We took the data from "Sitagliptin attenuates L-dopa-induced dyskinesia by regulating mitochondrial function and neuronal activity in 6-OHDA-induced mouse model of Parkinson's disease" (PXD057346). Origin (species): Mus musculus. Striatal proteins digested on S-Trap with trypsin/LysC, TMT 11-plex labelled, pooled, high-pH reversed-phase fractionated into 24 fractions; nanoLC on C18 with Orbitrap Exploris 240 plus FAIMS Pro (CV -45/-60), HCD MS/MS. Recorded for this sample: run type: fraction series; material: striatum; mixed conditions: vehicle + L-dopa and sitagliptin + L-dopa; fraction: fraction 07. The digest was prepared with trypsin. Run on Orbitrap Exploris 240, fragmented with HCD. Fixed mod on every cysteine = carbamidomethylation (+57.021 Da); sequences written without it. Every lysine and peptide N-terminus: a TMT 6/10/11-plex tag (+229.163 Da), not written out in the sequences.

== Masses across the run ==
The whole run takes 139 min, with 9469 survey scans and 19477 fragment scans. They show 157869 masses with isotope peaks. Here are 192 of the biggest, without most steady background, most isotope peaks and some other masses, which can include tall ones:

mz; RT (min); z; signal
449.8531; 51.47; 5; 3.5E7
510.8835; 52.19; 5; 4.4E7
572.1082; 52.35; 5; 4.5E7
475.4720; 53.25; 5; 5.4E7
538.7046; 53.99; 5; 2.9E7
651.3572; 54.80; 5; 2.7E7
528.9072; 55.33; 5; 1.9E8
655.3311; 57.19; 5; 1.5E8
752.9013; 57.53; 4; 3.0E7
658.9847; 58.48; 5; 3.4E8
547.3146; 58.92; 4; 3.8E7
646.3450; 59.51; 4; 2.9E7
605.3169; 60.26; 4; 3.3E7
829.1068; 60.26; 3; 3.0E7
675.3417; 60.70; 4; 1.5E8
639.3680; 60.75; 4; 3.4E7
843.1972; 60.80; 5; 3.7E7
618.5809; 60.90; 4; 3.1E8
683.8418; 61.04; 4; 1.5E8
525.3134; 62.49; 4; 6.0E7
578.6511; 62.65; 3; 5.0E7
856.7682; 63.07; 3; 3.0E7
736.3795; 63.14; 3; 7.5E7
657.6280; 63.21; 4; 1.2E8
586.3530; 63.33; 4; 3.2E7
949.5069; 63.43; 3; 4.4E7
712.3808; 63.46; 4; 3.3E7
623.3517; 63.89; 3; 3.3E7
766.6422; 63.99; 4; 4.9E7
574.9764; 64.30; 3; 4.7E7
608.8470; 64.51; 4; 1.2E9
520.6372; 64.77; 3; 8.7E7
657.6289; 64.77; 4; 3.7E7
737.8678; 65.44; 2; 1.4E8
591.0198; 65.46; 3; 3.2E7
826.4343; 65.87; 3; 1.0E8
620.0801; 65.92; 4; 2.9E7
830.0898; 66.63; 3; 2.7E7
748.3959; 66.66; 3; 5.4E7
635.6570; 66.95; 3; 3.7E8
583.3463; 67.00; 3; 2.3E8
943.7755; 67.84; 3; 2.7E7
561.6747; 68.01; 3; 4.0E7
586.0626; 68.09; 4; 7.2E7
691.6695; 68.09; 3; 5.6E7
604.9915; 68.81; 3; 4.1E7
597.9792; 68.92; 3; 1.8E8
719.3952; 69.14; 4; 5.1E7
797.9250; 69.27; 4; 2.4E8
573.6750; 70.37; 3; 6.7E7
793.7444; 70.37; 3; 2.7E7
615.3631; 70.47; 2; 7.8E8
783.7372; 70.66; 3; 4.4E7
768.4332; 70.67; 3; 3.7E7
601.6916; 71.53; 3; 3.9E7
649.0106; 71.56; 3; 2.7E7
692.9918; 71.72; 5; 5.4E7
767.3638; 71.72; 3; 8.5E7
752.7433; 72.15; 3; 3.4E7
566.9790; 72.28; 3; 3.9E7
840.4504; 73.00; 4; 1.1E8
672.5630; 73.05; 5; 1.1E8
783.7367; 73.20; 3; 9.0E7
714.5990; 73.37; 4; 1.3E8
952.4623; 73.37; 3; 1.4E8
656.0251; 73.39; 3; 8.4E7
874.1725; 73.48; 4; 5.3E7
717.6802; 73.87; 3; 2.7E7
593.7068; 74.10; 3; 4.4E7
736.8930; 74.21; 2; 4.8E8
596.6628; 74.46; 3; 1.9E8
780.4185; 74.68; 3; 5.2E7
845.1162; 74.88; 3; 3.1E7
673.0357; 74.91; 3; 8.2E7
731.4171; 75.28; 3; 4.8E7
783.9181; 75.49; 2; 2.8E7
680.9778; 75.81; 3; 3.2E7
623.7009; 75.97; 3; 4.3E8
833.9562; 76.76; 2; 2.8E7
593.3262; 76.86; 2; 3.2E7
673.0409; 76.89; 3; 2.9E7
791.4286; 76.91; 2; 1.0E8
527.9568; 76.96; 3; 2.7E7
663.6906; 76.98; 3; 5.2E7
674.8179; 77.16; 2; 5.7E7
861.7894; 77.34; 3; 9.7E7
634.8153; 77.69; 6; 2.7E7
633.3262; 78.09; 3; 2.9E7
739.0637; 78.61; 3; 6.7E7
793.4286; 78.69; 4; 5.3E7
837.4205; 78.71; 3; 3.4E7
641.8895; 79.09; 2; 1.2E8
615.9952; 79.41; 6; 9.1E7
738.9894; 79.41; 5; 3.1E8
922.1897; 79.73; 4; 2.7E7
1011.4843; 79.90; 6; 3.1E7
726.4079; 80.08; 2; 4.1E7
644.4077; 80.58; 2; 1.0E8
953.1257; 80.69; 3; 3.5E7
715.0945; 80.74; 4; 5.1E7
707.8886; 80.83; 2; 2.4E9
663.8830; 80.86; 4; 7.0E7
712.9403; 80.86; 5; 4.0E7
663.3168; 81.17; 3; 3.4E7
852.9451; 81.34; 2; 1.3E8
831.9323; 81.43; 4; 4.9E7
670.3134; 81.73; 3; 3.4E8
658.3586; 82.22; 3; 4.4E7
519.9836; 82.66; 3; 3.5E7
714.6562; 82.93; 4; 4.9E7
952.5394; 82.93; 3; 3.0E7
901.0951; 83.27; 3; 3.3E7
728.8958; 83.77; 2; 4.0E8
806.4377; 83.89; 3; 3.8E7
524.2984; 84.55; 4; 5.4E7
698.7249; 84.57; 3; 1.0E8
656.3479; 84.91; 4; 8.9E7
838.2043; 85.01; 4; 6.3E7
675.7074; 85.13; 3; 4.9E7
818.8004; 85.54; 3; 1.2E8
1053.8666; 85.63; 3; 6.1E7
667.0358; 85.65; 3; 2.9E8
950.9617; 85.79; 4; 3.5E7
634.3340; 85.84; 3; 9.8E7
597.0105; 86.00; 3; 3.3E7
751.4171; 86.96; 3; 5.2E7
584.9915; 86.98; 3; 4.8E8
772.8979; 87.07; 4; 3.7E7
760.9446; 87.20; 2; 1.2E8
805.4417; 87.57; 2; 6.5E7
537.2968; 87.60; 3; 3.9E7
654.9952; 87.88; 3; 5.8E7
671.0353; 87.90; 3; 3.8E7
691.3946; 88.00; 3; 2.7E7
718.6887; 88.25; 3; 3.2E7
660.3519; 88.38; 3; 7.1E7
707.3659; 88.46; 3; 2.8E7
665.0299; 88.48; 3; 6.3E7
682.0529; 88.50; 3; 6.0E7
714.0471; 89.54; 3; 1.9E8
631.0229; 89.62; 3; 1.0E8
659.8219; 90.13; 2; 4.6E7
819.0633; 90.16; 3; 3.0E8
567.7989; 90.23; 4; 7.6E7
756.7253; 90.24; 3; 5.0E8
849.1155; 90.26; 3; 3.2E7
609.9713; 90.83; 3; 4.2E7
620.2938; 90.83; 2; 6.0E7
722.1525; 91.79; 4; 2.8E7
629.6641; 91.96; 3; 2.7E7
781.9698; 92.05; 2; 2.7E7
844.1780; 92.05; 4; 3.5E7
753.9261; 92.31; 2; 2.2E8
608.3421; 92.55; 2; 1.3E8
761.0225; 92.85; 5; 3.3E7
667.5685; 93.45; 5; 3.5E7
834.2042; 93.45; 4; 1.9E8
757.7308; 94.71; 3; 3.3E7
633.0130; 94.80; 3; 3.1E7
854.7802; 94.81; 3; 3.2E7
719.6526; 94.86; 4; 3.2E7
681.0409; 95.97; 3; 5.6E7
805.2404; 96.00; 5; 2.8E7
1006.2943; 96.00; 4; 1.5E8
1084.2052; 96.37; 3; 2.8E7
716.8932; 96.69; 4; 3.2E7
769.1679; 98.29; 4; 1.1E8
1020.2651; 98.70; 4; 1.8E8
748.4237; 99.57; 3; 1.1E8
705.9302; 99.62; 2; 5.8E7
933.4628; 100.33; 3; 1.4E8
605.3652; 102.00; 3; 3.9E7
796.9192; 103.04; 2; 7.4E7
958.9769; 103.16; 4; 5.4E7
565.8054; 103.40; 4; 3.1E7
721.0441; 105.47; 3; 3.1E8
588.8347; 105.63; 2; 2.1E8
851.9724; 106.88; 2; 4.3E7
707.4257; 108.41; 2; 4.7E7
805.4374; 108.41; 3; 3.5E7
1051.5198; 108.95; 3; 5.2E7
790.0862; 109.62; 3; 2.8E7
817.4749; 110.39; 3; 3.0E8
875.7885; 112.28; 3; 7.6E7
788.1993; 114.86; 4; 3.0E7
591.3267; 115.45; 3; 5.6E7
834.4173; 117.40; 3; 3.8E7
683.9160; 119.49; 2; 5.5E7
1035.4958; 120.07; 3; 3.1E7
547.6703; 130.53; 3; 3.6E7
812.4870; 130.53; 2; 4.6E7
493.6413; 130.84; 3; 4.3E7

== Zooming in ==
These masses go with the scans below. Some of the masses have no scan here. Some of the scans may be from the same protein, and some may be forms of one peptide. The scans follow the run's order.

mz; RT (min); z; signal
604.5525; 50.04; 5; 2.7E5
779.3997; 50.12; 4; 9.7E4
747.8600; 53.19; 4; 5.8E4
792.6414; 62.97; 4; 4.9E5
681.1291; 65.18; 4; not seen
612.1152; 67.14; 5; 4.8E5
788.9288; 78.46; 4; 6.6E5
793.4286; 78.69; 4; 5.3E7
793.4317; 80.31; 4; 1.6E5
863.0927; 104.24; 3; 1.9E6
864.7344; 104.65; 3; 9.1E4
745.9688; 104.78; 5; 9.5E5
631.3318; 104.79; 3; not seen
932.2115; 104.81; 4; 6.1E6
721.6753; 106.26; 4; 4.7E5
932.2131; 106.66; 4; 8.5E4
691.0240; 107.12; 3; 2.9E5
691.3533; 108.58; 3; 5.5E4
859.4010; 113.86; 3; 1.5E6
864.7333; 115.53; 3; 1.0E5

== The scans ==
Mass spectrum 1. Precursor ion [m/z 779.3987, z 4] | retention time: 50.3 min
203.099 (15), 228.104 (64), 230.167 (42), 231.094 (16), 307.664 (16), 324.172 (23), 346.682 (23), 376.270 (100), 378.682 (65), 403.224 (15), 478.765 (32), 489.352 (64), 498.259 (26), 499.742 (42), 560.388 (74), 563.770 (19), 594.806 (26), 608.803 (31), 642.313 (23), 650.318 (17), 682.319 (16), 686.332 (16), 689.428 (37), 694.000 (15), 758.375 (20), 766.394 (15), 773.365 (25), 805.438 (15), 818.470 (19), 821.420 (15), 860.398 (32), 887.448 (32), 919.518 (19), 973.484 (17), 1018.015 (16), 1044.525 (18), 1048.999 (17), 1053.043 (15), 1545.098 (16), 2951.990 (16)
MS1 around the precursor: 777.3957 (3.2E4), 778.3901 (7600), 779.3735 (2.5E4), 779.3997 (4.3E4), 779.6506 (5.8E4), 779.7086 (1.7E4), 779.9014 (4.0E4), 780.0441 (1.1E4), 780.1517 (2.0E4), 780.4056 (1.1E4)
Peptide candidates:
1) M[Oxidation]QHNLEQQIQARN[Deamidated]TTGVTEEALK - 60%
2) M[Oxidation]QHNLEQQIQ[Deamidated]ARNTTGVTEEALK - 15%
3) M[Oxidation]QHNLEQQ[Deamidated]IQARNTTGVTEEALK - 10%
Protein: Spectrin alpha chain, non-erythrocytic 1 (Sptan1, P16546)
Annotation (top candidate):
| m/z | ion |
|---|---|
| 376.270 | y(1) |
| 489.352 | y(2) |
| 560.388 | y(3) |
| 689.428 | y(4) |
| 818.470 | y(5) |
| 919.518 | y(6) |
| 642.313 | b(3) |
| 378.682 | b(4)(2+) |
| 499.742 | b(6)(2+) |
| 563.770 | b(7)(2+) |
| 1048.999 | b(16)(2+) |
| 766.394 | y(12)-NH3(2+) |
| 805.438 | b(5)-CH4SO |
| 203.099 | int. TT |
| 231.094 | int. TE |
| 498.259 | int. QQIQ |
| 230.167 | whole tag |

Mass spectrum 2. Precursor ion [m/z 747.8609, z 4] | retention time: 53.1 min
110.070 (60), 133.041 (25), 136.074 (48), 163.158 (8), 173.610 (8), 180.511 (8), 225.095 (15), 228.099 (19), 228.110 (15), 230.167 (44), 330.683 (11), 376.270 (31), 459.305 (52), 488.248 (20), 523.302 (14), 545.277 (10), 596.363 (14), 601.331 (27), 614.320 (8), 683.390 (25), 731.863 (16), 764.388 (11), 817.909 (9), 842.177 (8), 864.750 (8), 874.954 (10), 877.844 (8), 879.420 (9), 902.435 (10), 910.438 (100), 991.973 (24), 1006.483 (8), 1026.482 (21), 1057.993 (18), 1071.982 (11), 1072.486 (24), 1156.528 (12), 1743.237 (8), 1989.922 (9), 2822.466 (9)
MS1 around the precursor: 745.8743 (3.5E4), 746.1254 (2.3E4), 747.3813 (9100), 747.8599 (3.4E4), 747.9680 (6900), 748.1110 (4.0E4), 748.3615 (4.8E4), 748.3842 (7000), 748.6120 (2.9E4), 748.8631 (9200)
Peptide candidates:
1) EELYQNLTREQADYCVSHM[Oxidation]K - 90%
Protein: Spectrin alpha chain, non-erythrocytic 1 (Sptan1, P16546)
Annotation:
| m/z | ion |
|---|---|
| 376.270 | y(1) |
| 523.302 | y(2) |
| 330.683 | y(3)(2+) |
| 1006.483 | y(6) |
| 488.248 | b(2) |
| 601.331 | b(3) |
| 764.388 | b(4) |
| 910.438 | b(13)(2+) |
| 991.973 | b(14)(2+) |
| 1071.982 | b(15)(2+) |
| 459.305 | y(2)-CH4SO |
| 596.363 | y(3)-CH4SO |
| 683.390 | y(4)-CH4SO |
| 1156.528 | b(17)-NH3(2+) |
| 731.863 | p-CH4SO(4+) |
| 225.095 | int. SH |
| 110.070 | Imm-H |
| 133.041 | Imm-C(cam) |
| 136.074 | Imm-Y |
| 230.167 | whole tag |
| 1072.486 | b(15)(2+) 13C |

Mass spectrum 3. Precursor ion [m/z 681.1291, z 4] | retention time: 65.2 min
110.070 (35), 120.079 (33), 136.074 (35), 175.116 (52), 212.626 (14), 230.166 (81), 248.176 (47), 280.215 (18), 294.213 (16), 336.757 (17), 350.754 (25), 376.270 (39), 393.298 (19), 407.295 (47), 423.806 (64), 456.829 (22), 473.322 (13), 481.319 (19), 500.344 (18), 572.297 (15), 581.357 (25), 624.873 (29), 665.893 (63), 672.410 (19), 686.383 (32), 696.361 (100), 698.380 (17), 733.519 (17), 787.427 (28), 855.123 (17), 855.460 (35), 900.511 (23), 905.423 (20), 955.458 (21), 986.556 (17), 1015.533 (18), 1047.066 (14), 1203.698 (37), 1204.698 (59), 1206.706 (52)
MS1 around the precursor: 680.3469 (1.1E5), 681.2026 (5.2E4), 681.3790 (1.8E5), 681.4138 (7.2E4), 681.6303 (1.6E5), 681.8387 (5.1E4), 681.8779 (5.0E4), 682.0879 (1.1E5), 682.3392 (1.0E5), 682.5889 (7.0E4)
Peptide candidates:
1) KLLVSSEDYGRDLTGVQNLR - 99%
Protein: Spectrin alpha chain, non-erythrocytic 1 (Sptan1, P16546)
Annotation:
| m/z | ion |
|---|---|
| 175.116 | y(1) |
| 686.383 | y(6) |
| 787.427 | y(7) |
| 900.511 | y(8) |
| 1015.533 | y(9) |
| 696.361 | y(12)(2+) |
| 905.423 | y(16)(2+) |
| 294.213 | b(1)(2+) |
| 350.754 | b(2)(2+) |
| 407.295 | b(3)(2+) |
| 456.829 | b(4)(2+) |
| 500.344 | b(5)(2+) |
| 665.893 | b(8)(2+) |
| 1047.066 | b(15)(2+) |
| 698.380 | b(15)(3+) |
| 136.074 | Imm-Y |
| 230.166 | whole tag |

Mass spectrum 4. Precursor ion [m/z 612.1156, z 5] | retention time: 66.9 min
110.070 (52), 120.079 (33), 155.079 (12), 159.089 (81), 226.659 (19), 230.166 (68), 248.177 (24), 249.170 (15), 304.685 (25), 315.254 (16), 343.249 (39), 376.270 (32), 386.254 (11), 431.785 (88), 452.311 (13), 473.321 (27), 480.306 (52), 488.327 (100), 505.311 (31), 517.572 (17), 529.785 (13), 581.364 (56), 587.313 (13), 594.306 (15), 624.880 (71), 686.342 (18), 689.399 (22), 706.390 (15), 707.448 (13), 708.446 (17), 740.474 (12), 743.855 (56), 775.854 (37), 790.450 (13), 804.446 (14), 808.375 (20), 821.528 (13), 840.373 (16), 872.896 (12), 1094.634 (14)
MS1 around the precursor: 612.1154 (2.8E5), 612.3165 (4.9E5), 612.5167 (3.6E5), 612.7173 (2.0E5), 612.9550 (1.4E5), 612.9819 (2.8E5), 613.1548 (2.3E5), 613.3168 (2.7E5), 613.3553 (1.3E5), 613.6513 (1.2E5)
Peptide candidates:
1) LHQFFRDM[Oxidation]DDEESWIKEK - 99%
Protein: Spectrin alpha chain, non-erythrocytic 1 (Sptan1, P16546)
Annotation:
| m/z | ion |
|---|---|
| 376.270 | y(1) |
| 505.311 | y(2) |
| 431.785 | y(3)(2+) |
| 488.327 | y(4)(2+) |
| 581.364 | y(5)(2+) |
| 624.880 | y(6)(2+) |
| 689.399 | y(7)(2+) |
| 343.249 | b(1) |
| 480.306 | b(2) |
| 304.685 | b(3)(2+) |
| 587.313 | b(7)(2+) |
| 775.854 | b(10)(2+) |
| 517.572 | b(10)(3+) |
| 840.373 | b(11)(2+) |
| 315.254 | a(1) |
| 452.311 | a(2) |
| 110.070 | Imm-H |
| 120.079 | Imm-F |
| 159.089 | Imm-W |
| 230.166 | whole tag |

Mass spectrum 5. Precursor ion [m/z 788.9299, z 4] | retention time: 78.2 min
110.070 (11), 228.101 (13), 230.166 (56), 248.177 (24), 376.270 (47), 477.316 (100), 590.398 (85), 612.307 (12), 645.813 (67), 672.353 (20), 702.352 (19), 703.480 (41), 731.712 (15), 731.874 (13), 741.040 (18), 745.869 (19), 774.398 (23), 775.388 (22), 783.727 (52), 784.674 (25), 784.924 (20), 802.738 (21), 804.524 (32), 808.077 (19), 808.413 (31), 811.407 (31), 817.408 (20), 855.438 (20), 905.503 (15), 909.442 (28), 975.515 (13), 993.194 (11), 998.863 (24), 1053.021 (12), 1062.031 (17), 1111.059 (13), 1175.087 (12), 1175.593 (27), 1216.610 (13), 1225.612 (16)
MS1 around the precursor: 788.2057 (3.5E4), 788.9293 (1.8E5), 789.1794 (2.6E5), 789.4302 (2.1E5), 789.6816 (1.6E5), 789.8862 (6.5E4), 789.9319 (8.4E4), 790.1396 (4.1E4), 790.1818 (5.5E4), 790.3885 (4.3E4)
Peptide candidates:
1) ENSLKT[Dehydrated]DDYGRDLSSVQTLLTK - 10%
2) ENS[Dehydrated]LKTDDYGRDLSSVQTLLTK - 10%
3) ENSLKTD[Dehydrated]DYGRDLSSVQTLLTK - 5%
4) ENSLKTDD[Dehydrated]YGRDLSSVQTLLTK - 5%
Protein: Spectrin alpha chain, non-erythrocytic 1 (Sptan1, P16546), if the peptide is right
Annotation (top candidate):
| m/z | ion |
|---|---|
| 376.270 | y(1) |
| 477.316 | y(2) |
| 590.398 | y(3) |
| 703.480 | y(4) |
| 804.524 | y(5) |
| 905.503 | y(14)(2+) |
| 672.353 | b(8)(2+) |
| 612.307 | b(12)(3+) |
| 1111.059 | b(16)(2+) |
| 741.040 | b(16)(3+) |
| 1175.087 | b(17)(2+) |
| 783.727 | b(17)(3+) |
| 1225.612 | b(18)(2+) |
| 817.408 | b(18)(3+) |
| 909.442 | b(12)-NH3(2+) |
| 1053.021 | b(15)-NH3(2+) |
| 1216.610 | b(18)-H2O(2+) |
| 784.674 | p-NH3(4+) |
| 230.166 | whole tag |
| 784.924 | p-NH3(4+) 13C |
| 1175.593 | b(17)(2+) 13C |

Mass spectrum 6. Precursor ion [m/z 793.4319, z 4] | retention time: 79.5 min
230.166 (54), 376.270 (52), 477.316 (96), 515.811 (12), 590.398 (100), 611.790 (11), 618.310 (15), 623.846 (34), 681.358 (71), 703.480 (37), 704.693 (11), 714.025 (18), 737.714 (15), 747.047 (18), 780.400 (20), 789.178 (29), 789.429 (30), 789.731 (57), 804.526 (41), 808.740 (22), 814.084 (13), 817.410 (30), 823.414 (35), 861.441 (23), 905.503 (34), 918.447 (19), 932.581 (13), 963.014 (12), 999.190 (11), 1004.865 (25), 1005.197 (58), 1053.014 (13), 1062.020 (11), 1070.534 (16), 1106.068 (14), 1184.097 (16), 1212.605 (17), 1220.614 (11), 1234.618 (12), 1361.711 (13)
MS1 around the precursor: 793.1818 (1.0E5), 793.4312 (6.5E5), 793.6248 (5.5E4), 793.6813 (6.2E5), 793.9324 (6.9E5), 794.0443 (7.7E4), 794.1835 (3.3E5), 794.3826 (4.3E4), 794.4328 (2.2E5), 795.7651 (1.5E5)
Peptide candidates:
1) ENSLKTDDYGRDLSSVQTLLTK - 99%
Protein: Spectrin alpha chain, non-erythrocytic 1 (Sptan1, P16546)
Annotation:
| m/z | ion |
|---|---|
| 376.270 | y(1) |
| 477.316 | y(2) |
| 590.398 | y(3) |
| 703.480 | y(4) |
| 804.526 | y(5) |
| 932.581 | y(6) |
| 905.503 | y(14)(2+) |
| 963.014 | y(15)(2+) |
| 515.811 | b(5)(2+) |
| 623.846 | b(7)(2+) |
| 1361.711 | b(8) |
| 681.358 | b(8)(2+) |
| 618.310 | b(12)(3+) |
| 1070.534 | b(15)(2+) |
| 714.025 | b(15)(3+) |
| 747.047 | b(16)(3+) |
| 1184.097 | b(17)(2+) |
| 789.731 | b(17)(3+) |
| 1234.618 | b(18)(2+) |
| 823.414 | b(18)(3+) |
| 918.447 | b(12)-NH3(2+) |
| 1062.020 | b(15)-NH3(2+) |
| 789.178 | p-NH3(4+) |
| 230.166 | whole tag |
| 789.429 | p-NH3(4+) 13C |

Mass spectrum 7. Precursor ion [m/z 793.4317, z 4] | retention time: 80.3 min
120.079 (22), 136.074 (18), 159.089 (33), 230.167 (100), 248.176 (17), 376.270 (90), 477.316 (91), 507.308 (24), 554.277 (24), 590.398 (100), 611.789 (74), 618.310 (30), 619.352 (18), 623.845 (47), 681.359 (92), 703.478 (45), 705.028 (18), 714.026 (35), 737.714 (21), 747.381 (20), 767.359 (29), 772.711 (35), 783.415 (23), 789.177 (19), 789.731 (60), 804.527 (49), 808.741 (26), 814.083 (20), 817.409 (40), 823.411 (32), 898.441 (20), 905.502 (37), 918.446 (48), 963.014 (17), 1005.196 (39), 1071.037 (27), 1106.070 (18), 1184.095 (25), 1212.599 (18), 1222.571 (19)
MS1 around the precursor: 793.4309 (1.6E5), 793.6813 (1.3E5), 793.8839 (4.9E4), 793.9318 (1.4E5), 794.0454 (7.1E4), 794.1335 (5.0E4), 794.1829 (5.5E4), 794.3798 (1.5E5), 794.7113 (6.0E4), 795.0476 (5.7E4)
Same precursor as scan 6. The peaks in common include that scan's b(18)(3+), y(1), y(2), y(3), y(4), y(5), y(14)(2+) and y(15)(2+).
Peptide candidates:
1) ENSLKTDDYGRDLSSVQTLLTK - 90%
Protein: Spectrin alpha chain, non-erythrocytic 1 (Sptan1, P16546)
Annotation:
| m/z | ion |
|---|---|
| 376.270 | y(1) |
| 477.316 | y(2) |
| 590.398 | y(3) |
| 703.478 | y(4) |
| 804.527 | y(5) |
| 905.502 | y(14)(2+) |
| 963.014 | y(15)(2+) |
| 623.845 | b(7)(2+) |
| 681.359 | b(8)(2+) |
| 618.310 | b(12)(3+) |
| 714.026 | b(15)(3+) |
| 1184.095 | b(17)(2+) |
| 789.731 | b(17)(3+) |
| 823.411 | b(18)(3+) |
| 918.446 | b(12)-NH3(2+) |
| 789.177 | p-NH3(4+) |
| 136.074 | Imm-Y |
| 230.167 | whole tag |

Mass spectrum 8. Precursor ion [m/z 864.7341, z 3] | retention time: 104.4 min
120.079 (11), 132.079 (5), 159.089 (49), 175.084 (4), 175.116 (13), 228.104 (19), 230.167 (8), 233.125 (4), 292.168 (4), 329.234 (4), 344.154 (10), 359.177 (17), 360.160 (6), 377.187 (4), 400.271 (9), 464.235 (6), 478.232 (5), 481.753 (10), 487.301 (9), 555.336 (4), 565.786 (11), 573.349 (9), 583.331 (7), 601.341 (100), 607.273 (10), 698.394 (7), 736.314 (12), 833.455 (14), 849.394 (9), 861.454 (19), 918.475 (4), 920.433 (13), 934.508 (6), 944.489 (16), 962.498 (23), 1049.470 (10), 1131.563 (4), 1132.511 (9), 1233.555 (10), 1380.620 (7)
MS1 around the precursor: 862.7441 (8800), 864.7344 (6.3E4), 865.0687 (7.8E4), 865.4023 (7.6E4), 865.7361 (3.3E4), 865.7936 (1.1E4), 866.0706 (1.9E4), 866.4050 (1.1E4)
Peptide candidates:
1) VASNPYTWFTM[Oxidation]EALEETW[Oxidation]R - 80%
2) VASNPYTW[Oxidation]FTMEALEETW[Oxidation]R - 10%
Protein: Spectrin alpha chain, non-erythrocytic 1 (Sptan1, P16546)
Annotation (top candidate):
| m/z | ion |
|---|---|
| 175.116 | y(1) |
| 377.187 | y(2) |
| 478.232 | y(3) |
| 607.273 | y(4) |
| 736.314 | y(5) |
| 849.394 | y(6) |
| 920.433 | y(7) |
| 1049.470 | y(8) |
| 329.234 | b(1) |
| 400.271 | b(2) |
| 487.301 | b(3) |
| 601.341 | b(4) |
| 698.394 | b(5) |
| 861.454 | b(6) |
| 962.498 | b(7) |
| 359.177 | y(2)-H2O |
| 360.160 | y(2)-NH3 |
| 1132.511 | y(9)-CH4SO |
| 1233.555 | y(10)-CH4SO |
| 1380.620 | y(11)-CH4SO |
| 583.331 | b(4)-H2O |
| 944.489 | b(7)-H2O |
| 573.349 | a(4) |
| 833.455 | a(6) |
| 934.508 | a(7) |
| 120.079 | Imm-F |
| 159.089 | Imm-W |
| 230.167 | whole tag |

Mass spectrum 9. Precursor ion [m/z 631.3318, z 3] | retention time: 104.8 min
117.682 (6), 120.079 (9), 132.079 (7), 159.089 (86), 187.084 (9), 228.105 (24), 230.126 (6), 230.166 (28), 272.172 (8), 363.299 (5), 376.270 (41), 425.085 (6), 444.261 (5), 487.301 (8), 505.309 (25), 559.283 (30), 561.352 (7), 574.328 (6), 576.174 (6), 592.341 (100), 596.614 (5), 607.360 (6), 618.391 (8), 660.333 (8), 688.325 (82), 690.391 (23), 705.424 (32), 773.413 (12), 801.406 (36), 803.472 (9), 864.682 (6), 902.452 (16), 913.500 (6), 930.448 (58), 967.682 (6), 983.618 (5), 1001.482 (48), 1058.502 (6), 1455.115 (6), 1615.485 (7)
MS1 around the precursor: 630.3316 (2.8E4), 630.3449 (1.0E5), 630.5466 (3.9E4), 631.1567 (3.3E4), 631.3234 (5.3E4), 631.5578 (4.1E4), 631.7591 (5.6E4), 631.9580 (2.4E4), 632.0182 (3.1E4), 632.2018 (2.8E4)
Peptide candidates:
1) DVDEIEAWISEK - 99%
Protein: Spectrin alpha chain, non-erythrocytic 1 (Sptan1, P16546)
Annotation:
| m/z | ion |
|---|---|
| 376.270 | y(1) |
| 505.309 | y(2) |
| 592.341 | y(3) |
| 705.424 | y(4) |
| 444.261 | b(2) |
| 559.283 | b(3) |
| 688.325 | b(4) |
| 801.406 | b(5) |
| 930.448 | b(6) |
| 1001.482 | b(7) |
| 487.301 | y(2)-H2O |
| 574.328 | y(3)-H2O |
| 660.333 | a(4) |
| 773.413 | a(5) |
| 902.452 | a(6) |
| 159.089 | Imm-W |
| 230.166 | whole tag |
Likely co-fragmented peptide: FALEILPDM[Oxidation]LEK (3+), giving b(3) 561.352, y(3) 618.391, b(4) 690.391, b(5) 803.472

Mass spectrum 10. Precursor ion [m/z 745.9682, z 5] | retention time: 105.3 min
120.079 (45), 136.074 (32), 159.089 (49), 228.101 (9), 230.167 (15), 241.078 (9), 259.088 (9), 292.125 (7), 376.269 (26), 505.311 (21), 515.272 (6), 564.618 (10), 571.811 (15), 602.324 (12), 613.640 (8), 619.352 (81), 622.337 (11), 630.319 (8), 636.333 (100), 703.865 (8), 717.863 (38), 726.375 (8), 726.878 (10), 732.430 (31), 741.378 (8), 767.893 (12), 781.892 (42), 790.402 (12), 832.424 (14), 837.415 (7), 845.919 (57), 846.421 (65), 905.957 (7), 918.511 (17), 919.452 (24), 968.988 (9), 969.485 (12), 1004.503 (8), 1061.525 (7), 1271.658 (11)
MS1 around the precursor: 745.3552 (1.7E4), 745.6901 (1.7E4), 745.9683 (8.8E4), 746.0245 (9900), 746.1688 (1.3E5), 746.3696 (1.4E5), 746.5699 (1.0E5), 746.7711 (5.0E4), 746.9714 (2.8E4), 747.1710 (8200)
Peptide candidates:
1) GQRLEESLEYQQFVANVEEEEAWINEK - 99%
Protein: Spectrin alpha chain, non-erythrocytic 1 (Sptan1, P16546)
Annotation:
| m/z | ion |
|---|---|
| 376.269 | y(1) |
| 505.311 | y(2) |
| 619.352 | y(3) |
| 732.430 | y(4) |
| 918.511 | y(5) |
| 515.272 | b(7)(2+) |
| 571.811 | b(8)(2+) |
| 1271.658 | b(9) |
| 636.333 | b(9)(2+) |
| 717.863 | b(10)(2+) |
| 781.892 | b(11)(2+) |
| 845.919 | b(12)(2+) |
| 919.452 | b(13)(2+) |
| 968.988 | b(14)(2+) |
| 1004.503 | b(15)(2+) |
| 1061.525 | b(16)(2+) |
| 602.324 | y(3)-NH3 |
| 241.078 | int. EE-H2O |
| 259.088 | int. EE |
| 292.125 | int. YQ |
| 120.079 | Imm-F |
| 136.074 | Imm-Y |
| 159.089 | Imm-W |
| 230.167 | whole tag |
| 846.421 | b(12)(2+) 13C |
| 969.485 | b(14)(2+) 13C |

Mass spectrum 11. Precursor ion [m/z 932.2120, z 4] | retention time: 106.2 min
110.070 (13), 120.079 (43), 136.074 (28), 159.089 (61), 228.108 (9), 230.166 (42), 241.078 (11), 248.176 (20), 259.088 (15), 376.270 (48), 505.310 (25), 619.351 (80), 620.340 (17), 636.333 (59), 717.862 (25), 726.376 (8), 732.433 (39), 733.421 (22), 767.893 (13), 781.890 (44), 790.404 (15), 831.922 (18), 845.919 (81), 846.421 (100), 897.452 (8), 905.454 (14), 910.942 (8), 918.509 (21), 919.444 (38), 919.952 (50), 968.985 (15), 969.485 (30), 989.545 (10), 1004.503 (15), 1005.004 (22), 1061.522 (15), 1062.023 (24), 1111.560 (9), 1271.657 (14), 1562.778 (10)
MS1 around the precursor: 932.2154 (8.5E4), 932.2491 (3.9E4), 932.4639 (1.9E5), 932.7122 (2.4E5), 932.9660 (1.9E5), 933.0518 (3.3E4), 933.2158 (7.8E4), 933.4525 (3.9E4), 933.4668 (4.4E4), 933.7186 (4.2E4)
The same neutral mass as scan 10, in a different charge state. Recurring here: that scan's b(14)(2+), b(15)(2+), b(16)(2+), y(1), y(2), y(3), y(4) and y(5).
Peptide candidates:
1) GQRLEESLEYQQFVANVEEEEAWINEK - 99%
Protein: Spectrin alpha chain, non-erythrocytic 1 (Sptan1, P16546)
Annotation:
| m/z | ion |
|---|---|
| 376.270 | y(1) |
| 505.310 | y(2) |
| 619.351 | y(3) |
| 732.433 | y(4) |
| 918.509 | y(5) |
| 989.545 | y(6) |
| 1271.657 | b(9) |
| 636.333 | b(9)(2+) |
| 717.862 | b(10)(2+) |
| 1562.778 | b(11) |
| 781.890 | b(11)(2+) |
| 845.919 | b(12)(2+) |
| 919.444 | b(13)(2+) |
| 968.985 | b(14)(2+) |
| 1004.503 | b(15)(2+) |
| 1061.522 | b(16)(2+) |
| 910.942 | b(13)-NH3(2+) |
| 241.078 | int. EE-H2O |
| 259.088 | int. EE |
| 120.079 | Imm-F |
| 136.074 | Imm-Y |
| 159.089 | Imm-W |
| 230.166 | whole tag |
| 846.421 | b(12)(2+) 13C |
| 919.952 | b(13)(2+) 13C |
| 969.485 | b(14)(2+) 13C |
| 1005.004 | b(15)(2+) 13C |
| 1062.023 | b(16)(2+) 13C |

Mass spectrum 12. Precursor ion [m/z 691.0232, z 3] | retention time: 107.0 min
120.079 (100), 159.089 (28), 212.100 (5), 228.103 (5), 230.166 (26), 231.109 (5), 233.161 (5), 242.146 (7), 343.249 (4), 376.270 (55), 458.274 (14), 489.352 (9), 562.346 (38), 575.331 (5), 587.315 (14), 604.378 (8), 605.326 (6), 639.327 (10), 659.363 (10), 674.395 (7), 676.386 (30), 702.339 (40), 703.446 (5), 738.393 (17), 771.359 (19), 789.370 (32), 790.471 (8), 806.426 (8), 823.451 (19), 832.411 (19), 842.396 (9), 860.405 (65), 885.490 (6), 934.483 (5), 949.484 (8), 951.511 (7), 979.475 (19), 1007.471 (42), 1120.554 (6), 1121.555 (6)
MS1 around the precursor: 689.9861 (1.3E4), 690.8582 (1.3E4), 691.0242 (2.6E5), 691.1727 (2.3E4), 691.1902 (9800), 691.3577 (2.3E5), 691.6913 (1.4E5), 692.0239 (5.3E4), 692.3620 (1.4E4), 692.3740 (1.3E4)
Peptide candidates:
1) LDEN[Deamidated]SAFLQFNWK - 99%
Protein: Spectrin alpha chain, non-erythrocytic 1 (Sptan1, P16546)
Annotation:
| m/z | ion |
|---|---|
| 376.270 | y(1) |
| 562.346 | y(2) |
| 676.386 | y(3) |
| 823.451 | y(4) |
| 951.511 | y(5) |
| 343.249 | b(1) |
| 458.274 | b(2) |
| 587.315 | b(3) |
| 702.339 | b(4) |
| 789.370 | b(5) |
| 860.405 | b(6) |
| 1007.471 | b(7) |
| 1120.554 | b(8) |
| 659.363 | y(3)-NH3 |
| 806.426 | y(4)-NH3 |
| 934.483 | y(5)-NH3 |
| 771.359 | b(5)-H2O |
| 842.396 | b(6)-H2O |
| 832.411 | a(6) |
| 979.475 | a(7) |
| 242.146 | int. LQ |
| 120.079 | Imm-F |
| 159.089 | Imm-W |
| 230.166 | whole tag |
| 1121.555 | b(8) 13C |

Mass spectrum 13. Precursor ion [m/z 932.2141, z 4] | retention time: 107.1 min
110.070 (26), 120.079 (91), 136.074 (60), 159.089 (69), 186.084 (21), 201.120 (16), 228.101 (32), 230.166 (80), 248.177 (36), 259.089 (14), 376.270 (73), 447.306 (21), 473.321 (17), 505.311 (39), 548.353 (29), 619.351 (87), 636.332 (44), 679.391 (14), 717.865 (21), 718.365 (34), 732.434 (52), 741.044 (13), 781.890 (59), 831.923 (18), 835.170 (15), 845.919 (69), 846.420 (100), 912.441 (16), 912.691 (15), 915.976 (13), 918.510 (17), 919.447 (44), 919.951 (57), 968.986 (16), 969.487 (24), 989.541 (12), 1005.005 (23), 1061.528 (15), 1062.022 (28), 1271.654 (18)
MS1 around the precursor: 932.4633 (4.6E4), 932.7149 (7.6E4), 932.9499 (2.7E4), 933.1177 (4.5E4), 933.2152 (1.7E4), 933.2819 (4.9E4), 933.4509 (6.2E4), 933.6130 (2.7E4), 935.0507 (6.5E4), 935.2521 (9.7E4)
The same precursor as scan 11. Shared peaks include that scan's b(14)(2+), b(16)(2+), y(1), y(2), y(3), y(4), y(5) and y(6).
Peptide candidates:
1) GQRLEESLEYQQFVANVEEEEAWINEK - 90%
Protein: Spectrin alpha chain, non-erythrocytic 1 (Sptan1, P16546)
Annotation:
| m/z | ion |
|---|---|
| 376.270 | y(1) |
| 505.311 | y(2) |
| 619.351 | y(3) |
| 732.434 | y(4) |
| 918.510 | y(5) |
| 989.541 | y(6) |
| 1271.654 | b(9) |
| 636.332 | b(9)(2+) |
| 717.865 | b(10)(2+) |
| 781.890 | b(11)(2+) |
| 845.919 | b(12)(2+) |
| 919.447 | b(13)(2+) |
| 968.986 | b(14)(2+) |
| 1061.528 | b(16)(2+) |
| 186.084 | int. AN |
| 201.120 | int. SL |
| 259.089 | int. EE |
| 120.079 | Imm-F |
| 136.074 | Imm-Y |
| 159.089 | Imm-W |
| 230.166 | whole tag |
| 718.365 | b(10)(2+) 13C |
| 846.420 | b(12)(2+) 13C |
| 919.951 | b(13)(2+) 13C |
| 969.487 | b(14)(2+) 13C |
| 1062.022 | b(16)(2+) 13C |

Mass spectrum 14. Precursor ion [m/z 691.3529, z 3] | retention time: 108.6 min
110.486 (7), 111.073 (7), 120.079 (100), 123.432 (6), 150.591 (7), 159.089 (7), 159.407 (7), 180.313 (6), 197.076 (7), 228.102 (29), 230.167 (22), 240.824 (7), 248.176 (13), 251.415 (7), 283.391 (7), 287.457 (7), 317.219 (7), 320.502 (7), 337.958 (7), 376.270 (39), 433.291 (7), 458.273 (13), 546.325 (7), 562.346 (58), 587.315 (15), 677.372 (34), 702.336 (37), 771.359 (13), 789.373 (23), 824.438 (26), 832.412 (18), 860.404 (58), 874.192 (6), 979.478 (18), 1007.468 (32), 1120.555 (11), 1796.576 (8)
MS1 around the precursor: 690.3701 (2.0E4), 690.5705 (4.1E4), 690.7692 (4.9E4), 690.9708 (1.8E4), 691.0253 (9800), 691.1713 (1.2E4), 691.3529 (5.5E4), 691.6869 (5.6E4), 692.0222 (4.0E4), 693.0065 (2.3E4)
Compared with scan 12, the neutral mass is about 0.99 Da heavier. The peaks in common include that scan's b(3), b(4), b(5), b(6), b(7), b(8), y(1) and y(2). Shifted by that mass: that scan's y(3) to 677.372, y(4) to 824.438.
Peptide candidates:
1) LDEN[Deamidated]SAFLQFN[Deamidated]WK - 99%
Protein: Spectrin alpha chain, non-erythrocytic 1 (Sptan1, P16546)
Annotation:
| m/z | ion |
|---|---|
| 376.270 | y(1) |
| 562.346 | y(2) |
| 677.372 | y(3) |
| 824.438 | y(4) |
| 458.273 | b(2) |
| 587.315 | b(3) |
| 702.336 | b(4) |
| 789.373 | b(5) |
| 860.404 | b(6) |
| 1007.468 | b(7) |
| 1120.555 | b(8) |
| 771.359 | b(5)-H2O |
| 832.412 | a(6) |
| 979.478 | a(7) |
| 120.079 | Imm-F |
| 159.089 | Imm-W |
| 230.167 | whole tag |

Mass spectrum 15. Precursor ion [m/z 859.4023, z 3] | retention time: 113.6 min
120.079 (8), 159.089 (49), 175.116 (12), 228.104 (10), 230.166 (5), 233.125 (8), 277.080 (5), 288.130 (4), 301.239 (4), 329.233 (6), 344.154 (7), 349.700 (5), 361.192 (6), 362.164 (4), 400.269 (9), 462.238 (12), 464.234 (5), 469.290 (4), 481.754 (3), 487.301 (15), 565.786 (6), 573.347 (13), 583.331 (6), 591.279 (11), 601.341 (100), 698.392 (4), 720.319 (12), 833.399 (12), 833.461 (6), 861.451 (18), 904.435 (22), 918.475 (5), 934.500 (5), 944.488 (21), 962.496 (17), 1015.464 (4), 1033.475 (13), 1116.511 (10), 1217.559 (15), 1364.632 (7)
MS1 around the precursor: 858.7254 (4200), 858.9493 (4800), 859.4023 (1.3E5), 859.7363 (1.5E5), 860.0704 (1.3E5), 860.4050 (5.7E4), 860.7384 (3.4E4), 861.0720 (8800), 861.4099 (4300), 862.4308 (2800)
Peptide candidates:
1) VASNPYTWFTM[Oxidation]EALEETWR - 99%
Protein: Spectrin alpha chain, non-erythrocytic 1 (Sptan1, P16546)
Annotation:
| m/z | ion |
|---|---|
| 175.116 | y(1) |
| 361.192 | y(2) |
| 462.238 | y(3) |
| 591.279 | y(4) |
| 720.319 | y(5) |
| 833.399 | y(6) |
| 904.435 | y(7) |
| 1033.475 | y(8) |
| 329.233 | b(1) |
| 400.269 | b(2) |
| 487.301 | b(3) |
| 601.341 | b(4) |
| 698.392 | b(5) |
| 861.451 | b(6) |
| 962.496 | b(7) |
| 1015.464 | y(8)-H2O |
| 1116.511 | y(9)-CH4SO |
| 1217.559 | y(10)-CH4SO |
| 1364.632 | y(11)-CH4SO |
| 469.290 | b(3)-H2O |
| 583.331 | b(4)-H2O |
| 944.488 | b(7)-H2O |
| 301.239 | a(1) |
| 573.347 | a(4) |
| 833.461 | a(6) |
| 934.500 | a(7) |
| 277.080 | int. M[Oxidation]E |
| 288.130 | int. TW |
| 344.154 | int. PYT-H2O |
| 362.164 | int. PYT |
| 120.079 | Imm-F |
| 159.089 | Imm-W |
| 230.166 | whole tag |

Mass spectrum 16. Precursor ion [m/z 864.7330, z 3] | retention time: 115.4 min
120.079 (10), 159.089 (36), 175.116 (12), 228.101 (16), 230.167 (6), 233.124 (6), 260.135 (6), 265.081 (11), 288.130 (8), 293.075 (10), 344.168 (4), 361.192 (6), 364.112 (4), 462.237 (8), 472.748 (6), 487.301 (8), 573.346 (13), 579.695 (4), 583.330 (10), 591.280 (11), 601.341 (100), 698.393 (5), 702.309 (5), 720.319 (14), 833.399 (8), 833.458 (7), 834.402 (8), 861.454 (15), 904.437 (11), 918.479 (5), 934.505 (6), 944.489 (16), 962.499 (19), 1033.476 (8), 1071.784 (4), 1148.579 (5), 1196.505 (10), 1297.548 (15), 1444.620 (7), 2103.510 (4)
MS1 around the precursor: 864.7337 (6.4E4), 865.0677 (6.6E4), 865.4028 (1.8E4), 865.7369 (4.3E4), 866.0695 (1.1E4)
Against scan 15, the neutral mass is about 15.99 Da heavier. Recurring here: scan 15's y(1), y(2), y(3), y(4), y(5), y(6), y(7) and y(8).
Peptide candidates:
1) VASNPYTWFTM[Dioxidation]EALEETWR - 90%
Protein: Spectrin alpha chain, non-erythrocytic 1 (Sptan1, P16546)
Annotation:
| m/z | ion |
|---|---|
| 175.116 | y(1) |
| 361.192 | y(2) |
| 462.237 | y(3) |
| 591.280 | y(4) |
| 720.319 | y(5) |
| 833.399 | y(6) |
| 904.437 | y(7) |
| 1033.476 | y(8) |
| 1196.505 | y(9) |
| 1297.548 | y(10) |
| 1444.620 | y(11) |
| 487.301 | b(3) |
| 601.341 | b(4) |
| 698.393 | b(5) |
| 861.454 | b(6) |
| 962.499 | b(7) |
| 1148.579 | b(8) |
| 344.168 | y(2)-NH3 |
| 702.309 | y(5)-H2O |
| 583.330 | b(4)-H2O |
| 944.489 | b(7)-H2O |
| 573.346 | a(4) |
| 833.458 | a(6) |
| 934.505 | a(7) |
| 260.135 | int. TW-CO |
| 265.081 | int. TM[Dioxidation] |
| 288.130 | int. TW |
| 293.075 | int. M[Dioxidation]E |
| 364.112 | int. M[Dioxidation]EA |
| 120.079 | Imm-F |
| 159.089 | Imm-W |
| 230.167 | whole tag |
| 834.402 | y(6) 13C |

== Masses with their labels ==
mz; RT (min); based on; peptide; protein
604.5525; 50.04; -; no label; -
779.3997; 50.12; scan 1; M[Oxidation]QHNLEQQIQARN[Deamidated]TTGVTEEALK (uncertain); Sptan1
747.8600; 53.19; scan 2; EELYQNLTREQADYCVSHM[Oxidation]K; Sptan1
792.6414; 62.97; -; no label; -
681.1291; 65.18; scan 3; KLLVSSEDYGRDLTGVQNLR; Sptan1
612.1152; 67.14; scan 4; LHQFFRDM[Oxidation]DDEESWIKEK; Sptan1
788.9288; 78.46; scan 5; ENSLKT[Dehydrated]DDYGRDLSSVQTLLTK (only a guess); Sptan1, if the peptide is right
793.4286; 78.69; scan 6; ENSLKTDDYGRDLSSVQTLLTK; Sptan1
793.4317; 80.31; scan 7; ENSLKTDDYGRDLSSVQTLLTK; Sptan1
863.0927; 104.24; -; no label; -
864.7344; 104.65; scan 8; VASNPYTWFTM[Oxidation]EALEETW[Oxidation]R (site uncertain); Sptan1
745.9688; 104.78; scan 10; GQRLEESLEYQQFVANVEEEEAWINEK; Sptan1
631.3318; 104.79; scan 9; DVDEIEAWISEK; Sptan1
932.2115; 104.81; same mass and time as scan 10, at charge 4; GQRLEESLEYQQFVANVEEEEAWINEK; Sptan1
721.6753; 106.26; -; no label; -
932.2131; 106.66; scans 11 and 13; GQRLEESLEYQQFVANVEEEEAWINEK; Sptan1
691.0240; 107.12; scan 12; LDEN[Deamidated]SAFLQFNWK; Sptan1
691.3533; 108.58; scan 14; LDEN[Deamidated]SAFLQFN[Deamidated]WK; Sptan1
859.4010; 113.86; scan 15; VASNPYTWFTM[Oxidation]EALEETWR; Sptan1
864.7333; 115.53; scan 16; VASNPYTWFTM[Dioxidation]EALEETWR; Sptan1

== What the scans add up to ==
- Scans 1, 2, 3, 4, 6, 7, 8, 9, 10, 11, 12, 13, 14, 15 and 16: 9 peptides of Spectrin alpha chain, non-erythrocytic 1 (Sptan1, P16546). These scans cover residues 1559-1570, 1766-1803, 1863-1889, 1972-1984, 1996-2017, 2162-2180, 2304-2326 and 2427-2446 of its 2472 residues. Scan 5 may belong here too.